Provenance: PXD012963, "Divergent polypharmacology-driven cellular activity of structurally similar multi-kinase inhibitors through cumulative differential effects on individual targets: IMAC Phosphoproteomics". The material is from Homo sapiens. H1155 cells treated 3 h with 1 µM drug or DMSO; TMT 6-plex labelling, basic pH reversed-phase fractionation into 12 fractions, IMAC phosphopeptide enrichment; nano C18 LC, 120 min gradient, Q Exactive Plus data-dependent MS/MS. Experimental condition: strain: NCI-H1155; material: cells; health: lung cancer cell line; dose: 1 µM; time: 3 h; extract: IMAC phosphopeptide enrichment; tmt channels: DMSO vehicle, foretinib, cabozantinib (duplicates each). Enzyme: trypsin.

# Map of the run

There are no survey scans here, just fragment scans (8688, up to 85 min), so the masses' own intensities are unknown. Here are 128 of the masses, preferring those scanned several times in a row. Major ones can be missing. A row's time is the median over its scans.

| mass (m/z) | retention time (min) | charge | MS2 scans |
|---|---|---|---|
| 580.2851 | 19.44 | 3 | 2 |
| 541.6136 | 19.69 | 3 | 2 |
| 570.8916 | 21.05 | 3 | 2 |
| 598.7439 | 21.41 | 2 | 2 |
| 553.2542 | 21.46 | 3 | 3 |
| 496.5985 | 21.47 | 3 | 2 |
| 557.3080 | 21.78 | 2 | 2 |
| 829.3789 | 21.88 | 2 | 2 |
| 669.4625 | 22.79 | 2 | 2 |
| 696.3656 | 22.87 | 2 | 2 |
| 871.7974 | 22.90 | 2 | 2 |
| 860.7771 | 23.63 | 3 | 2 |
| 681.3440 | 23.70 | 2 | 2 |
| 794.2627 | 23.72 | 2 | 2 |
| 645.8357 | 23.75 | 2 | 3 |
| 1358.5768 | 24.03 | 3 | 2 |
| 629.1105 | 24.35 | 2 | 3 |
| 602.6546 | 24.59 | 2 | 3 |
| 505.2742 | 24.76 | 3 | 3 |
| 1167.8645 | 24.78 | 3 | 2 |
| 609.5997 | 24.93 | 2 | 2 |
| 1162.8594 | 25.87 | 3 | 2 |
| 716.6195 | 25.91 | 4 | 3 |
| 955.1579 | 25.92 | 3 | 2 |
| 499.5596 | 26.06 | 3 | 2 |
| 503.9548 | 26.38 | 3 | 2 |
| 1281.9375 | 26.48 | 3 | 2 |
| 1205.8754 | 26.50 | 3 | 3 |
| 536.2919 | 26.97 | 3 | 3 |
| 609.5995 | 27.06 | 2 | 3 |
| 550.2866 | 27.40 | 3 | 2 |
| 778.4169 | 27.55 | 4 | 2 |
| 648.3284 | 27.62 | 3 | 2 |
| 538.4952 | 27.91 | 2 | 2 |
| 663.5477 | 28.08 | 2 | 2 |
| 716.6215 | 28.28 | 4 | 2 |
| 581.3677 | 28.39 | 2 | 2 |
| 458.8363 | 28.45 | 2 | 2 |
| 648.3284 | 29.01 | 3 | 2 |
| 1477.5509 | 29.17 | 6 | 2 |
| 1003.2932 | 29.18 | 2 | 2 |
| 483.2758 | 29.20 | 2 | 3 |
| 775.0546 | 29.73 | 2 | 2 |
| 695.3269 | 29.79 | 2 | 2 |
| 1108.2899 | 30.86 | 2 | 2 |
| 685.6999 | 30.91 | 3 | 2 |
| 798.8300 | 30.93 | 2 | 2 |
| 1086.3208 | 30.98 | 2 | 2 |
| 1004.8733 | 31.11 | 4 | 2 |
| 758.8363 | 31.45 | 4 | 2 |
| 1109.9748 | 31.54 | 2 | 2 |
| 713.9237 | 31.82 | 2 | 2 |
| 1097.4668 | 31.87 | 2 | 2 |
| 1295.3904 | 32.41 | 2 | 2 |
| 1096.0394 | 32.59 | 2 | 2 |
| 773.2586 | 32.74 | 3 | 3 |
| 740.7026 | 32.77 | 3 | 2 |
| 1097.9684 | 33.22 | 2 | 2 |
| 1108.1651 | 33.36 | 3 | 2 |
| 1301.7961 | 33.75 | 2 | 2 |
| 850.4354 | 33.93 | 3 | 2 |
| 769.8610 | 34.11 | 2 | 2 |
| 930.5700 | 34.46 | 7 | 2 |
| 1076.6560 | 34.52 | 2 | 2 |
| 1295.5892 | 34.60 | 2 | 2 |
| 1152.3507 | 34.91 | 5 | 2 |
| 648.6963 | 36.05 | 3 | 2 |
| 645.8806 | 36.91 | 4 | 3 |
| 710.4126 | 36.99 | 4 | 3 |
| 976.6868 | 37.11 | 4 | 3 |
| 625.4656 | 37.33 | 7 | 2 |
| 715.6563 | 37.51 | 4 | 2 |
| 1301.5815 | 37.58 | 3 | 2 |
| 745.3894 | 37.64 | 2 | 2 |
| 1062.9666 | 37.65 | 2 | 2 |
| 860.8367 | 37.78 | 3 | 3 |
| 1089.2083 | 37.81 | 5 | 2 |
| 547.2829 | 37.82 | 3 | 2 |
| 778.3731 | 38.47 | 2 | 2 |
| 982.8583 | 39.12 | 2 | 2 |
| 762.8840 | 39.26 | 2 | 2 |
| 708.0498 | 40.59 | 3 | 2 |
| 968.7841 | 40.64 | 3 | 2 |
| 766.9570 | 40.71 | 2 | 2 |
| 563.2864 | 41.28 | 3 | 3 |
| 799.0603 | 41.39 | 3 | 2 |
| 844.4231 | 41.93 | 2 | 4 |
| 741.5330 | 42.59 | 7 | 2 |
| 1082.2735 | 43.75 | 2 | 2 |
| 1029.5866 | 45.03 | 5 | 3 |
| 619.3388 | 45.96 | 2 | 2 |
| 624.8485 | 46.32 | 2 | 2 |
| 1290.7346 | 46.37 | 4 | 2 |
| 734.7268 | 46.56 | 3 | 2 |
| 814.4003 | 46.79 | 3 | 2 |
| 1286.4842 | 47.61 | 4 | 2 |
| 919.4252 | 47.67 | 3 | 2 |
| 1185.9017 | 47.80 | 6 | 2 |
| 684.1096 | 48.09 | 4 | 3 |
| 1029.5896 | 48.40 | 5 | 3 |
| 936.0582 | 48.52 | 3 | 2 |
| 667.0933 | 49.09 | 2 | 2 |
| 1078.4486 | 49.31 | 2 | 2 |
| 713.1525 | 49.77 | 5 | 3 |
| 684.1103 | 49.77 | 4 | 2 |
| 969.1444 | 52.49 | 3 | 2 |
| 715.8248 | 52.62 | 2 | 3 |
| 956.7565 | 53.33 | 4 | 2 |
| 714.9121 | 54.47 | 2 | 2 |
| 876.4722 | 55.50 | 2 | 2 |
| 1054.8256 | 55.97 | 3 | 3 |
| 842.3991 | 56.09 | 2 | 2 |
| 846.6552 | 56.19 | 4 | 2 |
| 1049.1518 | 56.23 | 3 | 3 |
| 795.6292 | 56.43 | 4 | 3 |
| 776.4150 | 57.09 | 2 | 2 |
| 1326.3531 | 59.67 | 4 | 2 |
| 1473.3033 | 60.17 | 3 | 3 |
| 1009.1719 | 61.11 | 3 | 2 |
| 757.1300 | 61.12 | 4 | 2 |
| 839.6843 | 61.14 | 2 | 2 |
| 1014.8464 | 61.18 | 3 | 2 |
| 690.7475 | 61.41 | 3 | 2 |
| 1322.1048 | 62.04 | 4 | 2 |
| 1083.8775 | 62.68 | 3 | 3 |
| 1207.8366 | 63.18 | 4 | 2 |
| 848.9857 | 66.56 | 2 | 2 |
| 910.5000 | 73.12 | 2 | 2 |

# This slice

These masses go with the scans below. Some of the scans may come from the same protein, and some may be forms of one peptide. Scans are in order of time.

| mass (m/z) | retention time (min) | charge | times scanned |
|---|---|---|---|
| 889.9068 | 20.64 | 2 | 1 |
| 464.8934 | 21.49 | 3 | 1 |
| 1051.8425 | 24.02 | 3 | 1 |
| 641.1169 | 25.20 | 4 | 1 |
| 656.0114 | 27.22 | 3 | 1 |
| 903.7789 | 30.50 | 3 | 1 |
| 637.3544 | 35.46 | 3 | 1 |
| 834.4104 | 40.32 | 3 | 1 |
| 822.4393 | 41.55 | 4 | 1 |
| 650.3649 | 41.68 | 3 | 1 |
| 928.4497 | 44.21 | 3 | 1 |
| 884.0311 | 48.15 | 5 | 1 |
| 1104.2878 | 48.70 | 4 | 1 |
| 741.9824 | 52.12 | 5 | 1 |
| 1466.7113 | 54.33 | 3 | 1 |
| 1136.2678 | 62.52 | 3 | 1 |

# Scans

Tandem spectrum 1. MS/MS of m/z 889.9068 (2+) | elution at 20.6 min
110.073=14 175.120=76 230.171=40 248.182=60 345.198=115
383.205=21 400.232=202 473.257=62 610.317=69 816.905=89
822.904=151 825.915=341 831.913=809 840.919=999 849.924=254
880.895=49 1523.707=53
Peak labels:
- 175.120: y1 +R
- 400.232: y3 +PQ
- 345.198: b1 +(+229.16)-D
- 473.257: b2 +Q
- 610.317: b3 +H
- 383.205: y3-NH3
- 840.919: precursor-H3PO4^2
- 880.895: precursor-H2O^2
- 110.073: H immonium
- 230.171: tag ion
Best hit: (+229.16)-DQHLNNSSSS(+79.97)PQR
Conf.: tentative
Runners-up: (+229.16)-DQHLNNSS(+79.97)SSPQR (doubtful); (+229.16)-DQHLNNS(+79.97)SSSPQR (doubtful); (+229.16)-DQHLNNSSS(+79.97)SPQR (doubtful)
The site of the modification is ambiguous.
Protein: Pericentriolar material 1 protein (PCM1, Q15154)

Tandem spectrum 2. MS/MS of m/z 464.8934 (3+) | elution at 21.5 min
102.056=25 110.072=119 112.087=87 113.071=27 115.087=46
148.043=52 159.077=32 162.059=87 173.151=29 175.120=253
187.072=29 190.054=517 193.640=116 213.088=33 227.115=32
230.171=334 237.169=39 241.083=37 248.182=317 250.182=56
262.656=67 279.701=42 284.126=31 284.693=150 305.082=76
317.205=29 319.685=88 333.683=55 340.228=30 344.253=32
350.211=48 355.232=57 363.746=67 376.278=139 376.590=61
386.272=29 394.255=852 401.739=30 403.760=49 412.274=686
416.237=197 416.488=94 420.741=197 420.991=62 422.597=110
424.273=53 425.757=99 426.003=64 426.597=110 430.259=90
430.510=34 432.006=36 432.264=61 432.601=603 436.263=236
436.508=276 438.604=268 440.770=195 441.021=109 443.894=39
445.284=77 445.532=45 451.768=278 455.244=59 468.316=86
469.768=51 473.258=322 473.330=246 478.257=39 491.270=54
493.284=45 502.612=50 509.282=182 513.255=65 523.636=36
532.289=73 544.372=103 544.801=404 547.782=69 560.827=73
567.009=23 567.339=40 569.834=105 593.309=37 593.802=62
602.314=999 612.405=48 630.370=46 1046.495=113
Peak labels:
- 376.278: y1 +K(+229.16)
- 473.330: y2 +P
- 237.169: y2^2
- 544.372: y3 +A
- 394.255: y5^2 +SR
- 451.768: y6^2 +D
- 509.282: y7^2 +D
- 544.801: y8^2 +A
- 602.314: y9^2 +D
- 190.054: b1 +(+42.01)-M(+15.99)
- 305.082: b2 +D
- 593.309: y9-H2O^2
- 593.802: y9-NH3^2
- 241.083: b2-CH4SO
- 162.059: a1
- 112.087: R-NH3 immonium
- 230.171: tag ion
Best hit: (+42.01)-M(+15.99)DADDSRAPK(+229.16)
Conf.: confident
Protein: ATP-dependent 6-phosphofructokinase, platelet type (PFKP, Q01813)

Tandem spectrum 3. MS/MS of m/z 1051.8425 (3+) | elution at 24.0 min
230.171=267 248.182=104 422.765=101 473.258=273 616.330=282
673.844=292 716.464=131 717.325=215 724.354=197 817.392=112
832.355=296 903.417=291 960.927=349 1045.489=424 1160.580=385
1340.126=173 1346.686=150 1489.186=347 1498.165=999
Peak labels:
- 716.464: y4
- 422.765: y5^2 +Q
- 616.330: y8^2 +EEE
- 1346.686: y9 +D
- 673.844: y9^2
- 1160.580: y15^2
- 1340.126: y18^2 +EDD
- 473.258: b3 +(+229.16)-GAD
- 717.325: b5 +ED
- 832.355: b6 +D
- 724.354: b9^2 +EK(+229.16)E
- 817.392: b10^2 +W
- 903.417: b12^2 +GD
- 960.927: b13^2 +D
- 1489.186: b20^2
- 1045.489: precursor-NH3^3
- 230.171: tag ion
Best hit: (+229.16)-GADEDDEK(+229.16)EWGDDEEEQPSK(+229.16)R isolated at M+2
Conf.: confident
Protein: Spliceosome associated factor 3, U4/U6 recycling protein (SART3, Q15020)

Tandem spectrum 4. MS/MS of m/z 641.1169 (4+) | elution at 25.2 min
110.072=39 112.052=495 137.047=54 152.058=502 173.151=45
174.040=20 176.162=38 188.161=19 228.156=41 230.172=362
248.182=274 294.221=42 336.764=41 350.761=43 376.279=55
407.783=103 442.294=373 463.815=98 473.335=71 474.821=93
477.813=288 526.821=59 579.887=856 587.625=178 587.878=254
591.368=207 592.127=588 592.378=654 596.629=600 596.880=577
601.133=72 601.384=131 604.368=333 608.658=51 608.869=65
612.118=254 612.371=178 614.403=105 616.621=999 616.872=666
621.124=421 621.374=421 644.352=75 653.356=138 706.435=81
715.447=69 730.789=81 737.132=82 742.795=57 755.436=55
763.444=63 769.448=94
Peak labels:
- 376.279: y1 +K(+229.16)
- 591.368: y3 +TN
- 474.821: y4^2 +K(+229.16)
- 579.887: y6^2 +PI
- 755.436: y9^2 +PSS(+79.97)
- 294.221: b1^2 +(+229.16)-K(+229.16)
- 350.761: b2^2 +I
- 407.783: b3^2 +N
- 614.403: y7-H3PO4^2
- 706.435: y9-H3PO4^2
- 442.294: b4-H3PO4^2
- 477.813: b5-H3PO4^2
- 653.356: b8-H3PO4^2
- 616.621: precursor-H3PO4^4
- 230.172: tag ion
- 616.872: precursor-H3PO4^4 13C
Best hit: (+229.16)-K(+229.16)INS(+79.97)APSS(+79.97)PIK(+229.16)TNK(+229.16)
Conf.: fairly confident
Runners-up: (+229.16)-K(+229.16)INS(+79.97)APS(+79.97)SPIK(+229.16)TNK(+229.16) (doubtful)
The site of the modification is ambiguous.
Protein: Transcription factor E2F8 (E2F8, A0AVK6)

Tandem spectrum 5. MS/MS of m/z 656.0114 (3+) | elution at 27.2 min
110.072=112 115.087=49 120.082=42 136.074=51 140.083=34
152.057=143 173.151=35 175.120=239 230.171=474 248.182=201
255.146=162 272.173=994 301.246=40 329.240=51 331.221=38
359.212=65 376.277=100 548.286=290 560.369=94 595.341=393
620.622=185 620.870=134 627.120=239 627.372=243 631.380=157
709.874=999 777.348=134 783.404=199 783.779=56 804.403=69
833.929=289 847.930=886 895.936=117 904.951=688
Peak labels:
- 175.120: y1 +R
- 272.173: y2 +P
- 548.286: y4 +FE
- 777.348: y6 +ND
- 804.403: y11^2
- 359.212: b1 +(+229.16)-E
- 595.341: b6^2
- 709.874: b8^2 +ND
- 783.404: b9^2 +F
- 847.930: b10^2 +E
- 255.146: y2-NH3
- 331.221: a1
- 120.082: F immonium
- 230.171: tag ion
Best hit: (+229.16)-EC(+57.02)VVK(+229.16)DNDFEPR
Conf.: confident
Protein: Neuroendocrine convertase 1 (PCSK1, P29120)

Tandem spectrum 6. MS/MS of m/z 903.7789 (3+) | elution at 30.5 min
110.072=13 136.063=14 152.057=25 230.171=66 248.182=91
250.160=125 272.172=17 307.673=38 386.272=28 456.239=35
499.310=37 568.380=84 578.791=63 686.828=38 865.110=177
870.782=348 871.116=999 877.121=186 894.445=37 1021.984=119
Peak labels:
- 272.172: y2 +PR
- 499.310: y4 +RA
- 250.160: y4^2
- 307.673: y5^2 +D
- 456.239: y8^2 +PAE
- 578.791: y11^2 +SSA
- 686.828: y13^2 +SE
- 1021.984: y18^2
- 386.272: b1 +(+229.16)-R
- 894.445: y8-NH3
- 568.380: b3-H3PO4
- 870.782: precursor-H3PO4^3
- 230.171: tag ion
- 871.116: precursor-H3PO4^3 13C
Best hit: (+229.16)-RVT(+79.97)WNLQESESSAPAEDRAPR isolated at M+1
Conf.: fairly confident
Protein: PHD and RING finger domain-containing protein 1 (PHRF1, Q9P1Y6)

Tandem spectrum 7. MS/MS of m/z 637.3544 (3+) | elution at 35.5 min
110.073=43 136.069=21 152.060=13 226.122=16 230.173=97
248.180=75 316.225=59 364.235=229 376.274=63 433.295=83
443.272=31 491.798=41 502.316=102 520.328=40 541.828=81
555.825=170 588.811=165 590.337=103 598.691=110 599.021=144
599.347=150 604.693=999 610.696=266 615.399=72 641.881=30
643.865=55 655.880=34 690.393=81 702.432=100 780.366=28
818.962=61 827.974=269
Peak labels:
- 376.274: y1 +K(+229.16)
- 433.295: y2 +G
- 364.235: b4^2
- 443.272: b6^2 +TG
- 491.798: b7^2 +P
- 555.825: b8^2 +Q
- 599.347: b9^2 +S
- 655.880: b10^2 +L
- 502.316: y3-H3PO4
- 615.399: y4-H3PO4
- 702.432: y5-H3PO4
- 590.337: b9-H2O^2
- 690.393: b11-H3PO4^2
- 604.693: precursor-H3PO4^3
Best hit: (+229.16)-LRLDTGPQSLS(+79.97)GK(+229.16)
Conf.: leaning
Runners-up: (+229.16)-LRLDTGPQS(+79.97)LSGK(+229.16) (doubtful)
The site of the modification is ambiguous.
Protein: General transcription factor IIF subunit 1 (GTF2F1, P35269)

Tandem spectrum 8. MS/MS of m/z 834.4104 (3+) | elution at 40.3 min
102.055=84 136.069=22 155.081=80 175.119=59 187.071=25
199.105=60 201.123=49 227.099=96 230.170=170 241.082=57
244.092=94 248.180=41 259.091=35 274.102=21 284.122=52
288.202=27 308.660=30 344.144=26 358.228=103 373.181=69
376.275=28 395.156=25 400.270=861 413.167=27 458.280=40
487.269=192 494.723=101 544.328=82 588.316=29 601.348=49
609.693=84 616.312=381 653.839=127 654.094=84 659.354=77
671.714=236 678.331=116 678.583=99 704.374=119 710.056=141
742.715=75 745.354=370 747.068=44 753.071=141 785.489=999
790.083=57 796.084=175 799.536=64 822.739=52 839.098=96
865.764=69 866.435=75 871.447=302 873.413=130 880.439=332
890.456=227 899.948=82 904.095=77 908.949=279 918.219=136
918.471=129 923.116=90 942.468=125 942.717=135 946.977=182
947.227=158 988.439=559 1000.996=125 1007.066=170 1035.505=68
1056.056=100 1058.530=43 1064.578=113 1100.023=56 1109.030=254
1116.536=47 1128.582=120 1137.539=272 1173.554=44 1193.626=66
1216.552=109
Peak labels:
- 175.119: y1 +R
- 918.471: y8
- 942.468: y15^2
- 358.228: b1 +(+229.16)-Q
- 487.269: b2 +E
- 616.312: b3 +E
- 1128.582: b7
- 588.316: a3
- 102.055: E immonium
- 230.170: tag ion
Best hit: (+229.16)-QEEARREY(+79.97)PLSPDGHLHR isolated at M+2
Conf.: doubtful
Runners-up: (+229.16)-QEEARREYPLS(+79.97)PDGHLHR isolated at M+2 (doubtful)
The site of the modification is ambiguous.
Protein: BTB/POZ domain-containing protein 7 (BTBD7, Q9P203), if the peptide is right

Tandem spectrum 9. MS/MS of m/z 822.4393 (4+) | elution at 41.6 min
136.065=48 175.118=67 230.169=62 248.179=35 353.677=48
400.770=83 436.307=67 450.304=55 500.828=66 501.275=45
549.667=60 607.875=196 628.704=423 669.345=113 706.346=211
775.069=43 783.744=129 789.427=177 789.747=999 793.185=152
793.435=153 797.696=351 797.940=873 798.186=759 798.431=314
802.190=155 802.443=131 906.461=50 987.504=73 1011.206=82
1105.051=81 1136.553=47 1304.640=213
Peak labels:
- 175.118: y1 +R
- 706.346: y6
- 353.677: y6^2
- 906.461: y8 +TV
- 1136.553: y10 +TE
- 1304.640: y12 +PA
- 400.770: b3^2 +(+229.16)-K(+229.16)VN
- 450.304: b4^2 +V
- 500.828: b5^2 +T
- 607.875: b7^2 +VD
- 549.667: b10^3 +YIR
- 987.504: y18-H3PO4^2
- 230.169: tag ion
Best hit: (+229.16)-K(+229.16)VNVTVDYIRPAS(+79.97)PATETVPAFSER isolated at M+1
Conf.: leaning
Runners-up: (+229.16)-K(+229.16)VNVTVDY(+79.97)IRPASPATETVPAFSER isolated at M+1 (doubtful)
The site of the modification is ambiguous.
Protein: Staphylococcal nuclease domain-containing protein 1 (SND1, Q7KZF4)

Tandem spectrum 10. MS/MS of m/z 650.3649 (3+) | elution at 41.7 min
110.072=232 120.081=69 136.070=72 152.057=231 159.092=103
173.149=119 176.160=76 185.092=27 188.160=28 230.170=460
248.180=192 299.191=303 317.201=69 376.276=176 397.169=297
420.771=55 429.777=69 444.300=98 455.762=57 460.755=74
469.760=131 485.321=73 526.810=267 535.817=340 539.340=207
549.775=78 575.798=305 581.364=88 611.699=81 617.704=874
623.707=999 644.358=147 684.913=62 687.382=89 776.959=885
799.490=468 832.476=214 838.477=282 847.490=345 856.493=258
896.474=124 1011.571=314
Peak labels:
- 376.276: y1 +K(+229.16)
- 539.340: y2 +Y
- 799.490: y4 +FL
- 1011.571: y6 +PD
- 684.913: y7^2 +K(+229.16)
- 776.959: y9^2 +PS
- 397.169: b1 +(+229.16)-S(+79.97)
- 469.760: b4^2 +PSK(+229.16)
- 575.798: b6^2 +PD
- 420.771: b4-H3PO4^2
- 460.755: b4-H2O^2
- 526.810: b6-H3PO4^2
- 617.704: precursor-H3PO4^3
- 644.358: precursor-H2O^3
- 185.092: int PS
- 120.081: F immonium
- 230.170: tag ion
Best hit: (+229.16)-S(+79.97)PSK(+229.16)PDFLYK(+229.16)
Conf.: confident
Protein: BTB/POZ domain-containing protein 7 (BTBD7, Q9P203)

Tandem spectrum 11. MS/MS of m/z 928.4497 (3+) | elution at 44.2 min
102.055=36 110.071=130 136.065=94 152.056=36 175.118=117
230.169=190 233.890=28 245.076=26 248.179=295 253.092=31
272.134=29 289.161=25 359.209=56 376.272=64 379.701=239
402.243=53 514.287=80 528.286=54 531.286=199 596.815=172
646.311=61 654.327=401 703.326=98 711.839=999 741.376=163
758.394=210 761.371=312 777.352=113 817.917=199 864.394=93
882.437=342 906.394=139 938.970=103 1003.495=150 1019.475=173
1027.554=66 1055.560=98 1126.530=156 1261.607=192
Peak labels:
- 175.118: y1 +R
- 289.161: y2 +N
- 402.243: y3 +L
- 531.286: y4 +E
- 646.311: y5 +D
- 777.352: y6 +M
- 906.394: y7 +E
- 1019.475: y8 +L
- 1261.607: y10 +LE
- 864.394: y14^2
- 359.209: b1 +(+229.16)-E
- 758.394: b4 +QRD
- 379.701: b4^2
- 1055.560: b7 +PTV
- 528.286: b7^2
- 596.815: b8^2 +H
- 654.327: b9^2 +D
- 711.839: b10^2 +D
- 761.371: b11^2 +V
- 817.917: b12^2 +L
- 882.437: b13^2 +E
- 938.970: b14^2 +L
- 1003.495: b15^2 +E
- 1126.530: b17^2 +MD
- 272.134: y2-NH3
- 703.326: b10-NH3^2
- 245.076: int DE
- 253.092: int HD
- 102.055: E immonium
- 110.071: H immonium
- 230.169: tag ion
Best hit: (+229.16)-EQRDPTVHDDVLELEMDELNR isolated at M+1
Conf.: confident
Protein: DNA-dependent protein kinase catalytic subunit (PRKDC, P78527)

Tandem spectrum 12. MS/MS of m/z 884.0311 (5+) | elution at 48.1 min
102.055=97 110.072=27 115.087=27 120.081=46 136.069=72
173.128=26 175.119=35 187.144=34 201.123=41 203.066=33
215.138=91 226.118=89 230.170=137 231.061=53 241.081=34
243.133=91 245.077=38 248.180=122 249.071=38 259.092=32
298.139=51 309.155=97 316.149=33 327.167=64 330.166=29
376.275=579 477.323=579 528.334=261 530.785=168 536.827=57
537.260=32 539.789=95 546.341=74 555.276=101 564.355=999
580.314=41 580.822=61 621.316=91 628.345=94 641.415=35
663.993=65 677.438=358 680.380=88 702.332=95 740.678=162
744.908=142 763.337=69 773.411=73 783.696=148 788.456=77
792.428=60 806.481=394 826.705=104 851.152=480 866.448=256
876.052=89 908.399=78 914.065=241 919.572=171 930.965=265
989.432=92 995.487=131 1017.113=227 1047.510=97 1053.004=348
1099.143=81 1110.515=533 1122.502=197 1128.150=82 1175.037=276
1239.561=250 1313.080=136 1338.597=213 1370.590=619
Peak labels:
- 376.275: y1 +K(+229.16)
- 477.323: y2 +T
- 564.355: y3 +S
- 677.438: y4 +L
- 806.481: y5 +E
- 919.572: y6 +I
- 536.827: b5^2
- 680.380: b8^2 +GTE
- 744.908: b9^2 +E
- 773.411: b10^2 +G
- 866.448: b12^2 +GE
- 930.965: b13^2 +E
- 995.487: b14^2 +E
- 663.993: b14^3
- 1053.004: b15^2 +D
- 702.332: b15^3
- 1110.515: b16^2 +D
- 740.678: b16^3
- 1175.037: b17^2 +E
- 783.696: b17^3
- 1239.561: b18^2 +E
- 826.705: b18^3
- 1313.080: b19^2 +M(+15.99)
- 1370.590: b20^2 +D
- 914.065: b20^3
- 546.341: y3-H2O
- 173.128: int SL-CO
- 187.144: int TI-CO
- 201.123: int SL
- 203.066: int DS
- 215.138: int TI
- 226.118: int PQ
- 231.061: int DD
- 241.081: int EE-H2O
- 243.133: int IE
- 245.077: int ED
- 259.092: int EE
- 298.139: int IDS-H2O
- 309.155: int PQT-H2O
- 316.149: int IDS
- 327.167: int PQT
- 330.166: int TID
- 555.276: int PQTID
- 102.055: E immonium
- 230.170: tag ion
Best hit: (+229.16)-RK(+229.16)EAEGTEEGGEEEDDEEM(+15.99)DPQTIDSLIELSTK(+229.16) isolated at M+3
Conf.: fairly confident
Runners-up: (+229.16)-RK(+229.16)EAEGTEEGGEEEDDEEM(+15.99)DPQ(+0.98)TIDSLIELSTK(+229.16) isolated at M+2 (doubtful)
Deamidation and a 13C precursor both add about 1 Da.
Protein: Neurosecretory protein VGF (VGF, O15240)

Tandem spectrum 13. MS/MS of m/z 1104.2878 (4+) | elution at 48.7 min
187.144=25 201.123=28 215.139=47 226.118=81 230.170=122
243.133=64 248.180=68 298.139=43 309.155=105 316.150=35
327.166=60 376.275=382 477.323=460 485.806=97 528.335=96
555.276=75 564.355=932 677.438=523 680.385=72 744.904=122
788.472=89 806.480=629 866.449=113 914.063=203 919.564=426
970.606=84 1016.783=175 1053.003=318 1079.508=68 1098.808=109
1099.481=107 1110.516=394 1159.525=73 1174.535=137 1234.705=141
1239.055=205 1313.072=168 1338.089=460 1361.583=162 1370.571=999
Peak labels:
- 376.275: y1 +K(+229.16)
- 477.323: y2 +T
- 564.355: y3 +S
- 677.438: y4 +L
- 806.480: y5 +E
- 919.564: y6 +I
- 1234.705: y9 +DSL
- 680.385: b8^2
- 744.904: b9^2 +E
- 866.449: b12^2 +GGE
- 1053.003: b15^2 +EED
- 1110.516: b16^2 +D
- 1313.072: b19^2 +EEM(+15.99)
- 914.063: b20^3 +D
- 1098.808: b25^3
- 788.472: y5-H2O
- 1361.583: b20-H2O^2
- 187.144: int TI-CO
- 201.123: int SL
- 215.139: int TI
- 226.118: int PQ
- 243.133: int IE
- 298.139: int IDS-H2O
- 309.155: int PQT-H2O
- 316.150: int IDS
- 327.166: int PQT
- 555.276: int PQTID
- 230.170: tag ion
Best hit: (+229.16)-RK(+229.16)EAEGTEEGGEEEDDEEM(+15.99)DPQTIDSLIELSTK(+229.16) isolated at M+1
Conf.: fairly confident
Protein: Neurosecretory protein VGF (VGF, O15240)

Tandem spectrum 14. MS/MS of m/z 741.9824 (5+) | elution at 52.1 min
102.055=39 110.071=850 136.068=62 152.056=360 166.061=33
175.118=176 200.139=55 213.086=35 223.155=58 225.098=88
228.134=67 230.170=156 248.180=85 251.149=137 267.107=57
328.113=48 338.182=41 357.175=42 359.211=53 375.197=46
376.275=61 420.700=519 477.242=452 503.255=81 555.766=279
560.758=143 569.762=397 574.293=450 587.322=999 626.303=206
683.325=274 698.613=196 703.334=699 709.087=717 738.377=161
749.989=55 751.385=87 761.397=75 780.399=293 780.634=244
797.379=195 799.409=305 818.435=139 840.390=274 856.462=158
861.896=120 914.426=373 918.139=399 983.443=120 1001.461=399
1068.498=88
Peak labels:
- 175.118: y1 +R
- 375.197: y3 +AE
- 503.255: y4 +Q
- 574.293: y5 +A
- 703.334: y6 +E
- 840.390: y7 +H
- 420.700: y7^2
- 477.242: y8^2 +L
- 1068.498: y9 +D
- 818.435: y19^3
- 359.211: b1 +(+229.16)-E
- 587.322: b3 +LD
- 914.426: b6 +PDD
- 1001.461: b7 +S
- 569.762: b8^2 +H
- 626.303: b9^2 +L
- 683.325: b10^2 +N
- 797.379: b12^2 +LD
- 861.896: b13^2 +E
- 983.443: b7-H2O
- 560.758: b8-H2O^2
- 200.139: int LN-CO
- 213.086: int DP
- 223.155: int HL-CO
- 225.098: int SH
- 228.134: int LN
- 251.149: int HL
- 267.107: int HE
- 328.113: int DPD
- 338.182: int SHL
- 357.175: int LQD
- 102.055: E immonium
- 110.071: H immonium
- 230.170: tag ion
Best hit: (+229.16)-ELDPDDSHLNLDETTK(+229.16)LLQDLHEAQAER isolated at M+2
Conf.: fairly confident
Runners-up: (+229.16)-ELDPDDSHLNLDETTK(+229.16)LLQ(+0.98)DLHEAQAER isolated at M+1 (doubtful)
Deamidation and a 13C precursor both add about 1 Da.
Protein: Bromodomain-containing protein 9 (BRD9, Q9H8M2)

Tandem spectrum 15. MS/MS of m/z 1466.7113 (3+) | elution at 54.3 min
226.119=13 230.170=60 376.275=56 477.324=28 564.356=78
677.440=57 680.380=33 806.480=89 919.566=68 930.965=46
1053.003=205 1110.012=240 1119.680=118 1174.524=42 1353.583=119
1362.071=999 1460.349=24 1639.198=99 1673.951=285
Peak labels:
- 376.275: y1 +K(+229.16)
- 477.324: y2 +T
- 564.356: y3 +S
- 677.440: y4 +L
- 806.480: y5 +E
- 919.566: y6 +I
- 1119.680: y8 +SL
- 1673.951: y13
- 680.380: b8^2
- 930.965: b13^2
- 1053.003: b15^2 +ED
- 1353.583: b20-H2O^2
- 226.119: int PQ
- 230.170: tag ion
Best hit: (+229.16)-RK(+229.16)EAEGTEEGGEEEDDEEMDPQTIDSLIELSTK(+229.16) isolated at M+1
Conf.: fairly confident
Protein: Neurosecretory protein VGF (VGF, O15240)

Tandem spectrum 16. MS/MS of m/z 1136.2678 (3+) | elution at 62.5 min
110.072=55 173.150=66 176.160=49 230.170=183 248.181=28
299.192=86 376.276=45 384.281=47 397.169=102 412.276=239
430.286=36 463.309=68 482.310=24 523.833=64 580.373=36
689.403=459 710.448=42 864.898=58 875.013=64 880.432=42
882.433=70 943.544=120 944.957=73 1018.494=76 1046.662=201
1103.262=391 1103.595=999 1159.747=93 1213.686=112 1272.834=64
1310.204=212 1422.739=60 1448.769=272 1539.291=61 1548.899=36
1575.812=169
Peak labels:
- 376.276: y1 +K(+229.16)
- 463.309: y2 +S
- 689.403: y4 +PE
- 1046.662: y5 +K(+229.16)
- 523.833: y5^2
- 1159.747: y6 +I
- 580.373: y6^2
- 1272.834: y7 +L
- 710.448: y8^2 +F
- 875.013: y11^2 +AEE
- 943.544: y12^2 +H
- 1213.686: y17^2
- 1448.769: y21^2
- 397.169: b1 +(+229.16)-S(+79.97)
- 864.898: b13^2
- 412.276: b2-H3PO4
- 882.433: b6-H3PO4
- 1422.739: b11-H3PO4
- 880.432: b14-H3PO4^2
- 944.957: b15-H3PO4^2
- 1018.494: b16-H3PO4^2
- 1310.204: b19-H3PO4^2
- 1103.262: precursor-H3PO4^3
- 110.072: H immonium
- 230.170: tag ion
- 1103.595: precursor-H3PO4^3 13C
Best hit: (+229.16)-S(+79.97)LPEEDVAEIQHAEEFLIK(+229.16)PESK(+229.16) isolated at M+1
Conf.: confident
Protein: H/ACA ribonucleoprotein complex subunit DKC1 (DKC1, O60832)

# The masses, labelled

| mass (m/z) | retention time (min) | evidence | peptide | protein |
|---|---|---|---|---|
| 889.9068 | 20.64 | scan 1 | (+229.16)-DQHLNNSSSS(+79.97)PQR (site uncertain) | PCM1 |
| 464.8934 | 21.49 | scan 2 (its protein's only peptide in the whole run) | (+42.01)-M(+15.99)DADDSRAPK(+229.16) | PFKP (rests on one peptide) |
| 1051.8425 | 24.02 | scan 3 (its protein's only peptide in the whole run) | (+229.16)-GADEDDEK(+229.16)EWGDDEEEQPSK(+229.16)R isolated at M+2 | SART3 (rests on one peptide) |
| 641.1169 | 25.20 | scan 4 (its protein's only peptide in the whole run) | (+229.16)-K(+229.16)INS(+79.97)APSS(+79.97)PIK(+229.16)TNK(+229.16) (site uncertain) | E2F8 (rests on one peptide) |
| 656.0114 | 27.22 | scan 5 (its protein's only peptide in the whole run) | (+229.16)-EC(+57.02)VVK(+229.16)DNDFEPR | PCSK1 (rests on one peptide) |
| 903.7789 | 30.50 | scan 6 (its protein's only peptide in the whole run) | (+229.16)-RVT(+79.97)WNLQESESSAPAEDRAPR isolated at M+1 | PHRF1 (rests on one peptide) |
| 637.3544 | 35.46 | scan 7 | (+229.16)-LRLDTGPQSLS(+79.97)GK(+229.16) (site uncertain) | GTF2F1 |
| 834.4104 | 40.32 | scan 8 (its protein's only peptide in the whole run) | (+229.16)-QEEARREY(+79.97)PLSPDGHLHR isolated at M+2 (only a guess) | BTBD7, if the peptide is right (rests on one peptide) |
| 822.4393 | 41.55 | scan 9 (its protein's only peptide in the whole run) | (+229.16)-K(+229.16)VNVTVDYIRPAS(+79.97)PATETVPAFSER isolated at M+1 (site uncertain) | SND1 (rests on one peptide) |
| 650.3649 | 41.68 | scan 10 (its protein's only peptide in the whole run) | (+229.16)-S(+79.97)PSK(+229.16)PDFLYK(+229.16) | BTBD7 (rests on one peptide) |
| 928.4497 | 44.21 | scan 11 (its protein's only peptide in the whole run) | (+229.16)-EQRDPTVHDDVLELEMDELNR isolated at M+1 | PRKDC (rests on one peptide) |
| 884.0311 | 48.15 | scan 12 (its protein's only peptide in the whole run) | (+229.16)-RK(+229.16)EAEGTEEGGEEEDDEEM(+15.99)DPQTIDSLIELSTK(+229.16) isolated at M+3 | VGF (rests on one peptide) |
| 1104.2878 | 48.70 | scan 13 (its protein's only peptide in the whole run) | (+229.16)-RK(+229.16)EAEGTEEGGEEEDDEEM(+15.99)DPQTIDSLIELSTK(+229.16) isolated at M+1 | VGF (rests on one peptide) |
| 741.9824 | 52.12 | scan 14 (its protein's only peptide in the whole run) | (+229.16)-ELDPDDSHLNLDETTK(+229.16)LLQDLHEAQAER isolated at M+2 | BRD9 (rests on one peptide) |
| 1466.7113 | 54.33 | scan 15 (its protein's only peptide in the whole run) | (+229.16)-RK(+229.16)EAEGTEEGGEEEDDEEMDPQTIDSLIELSTK(+229.16) isolated at M+1 | VGF (rests on one peptide) |
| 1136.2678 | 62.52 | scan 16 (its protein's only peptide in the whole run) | (+229.16)-S(+79.97)LPEEDVAEIQHAEEFLIK(+229.16)PESK(+229.16) isolated at M+1 | DKC1 (rests on one peptide) |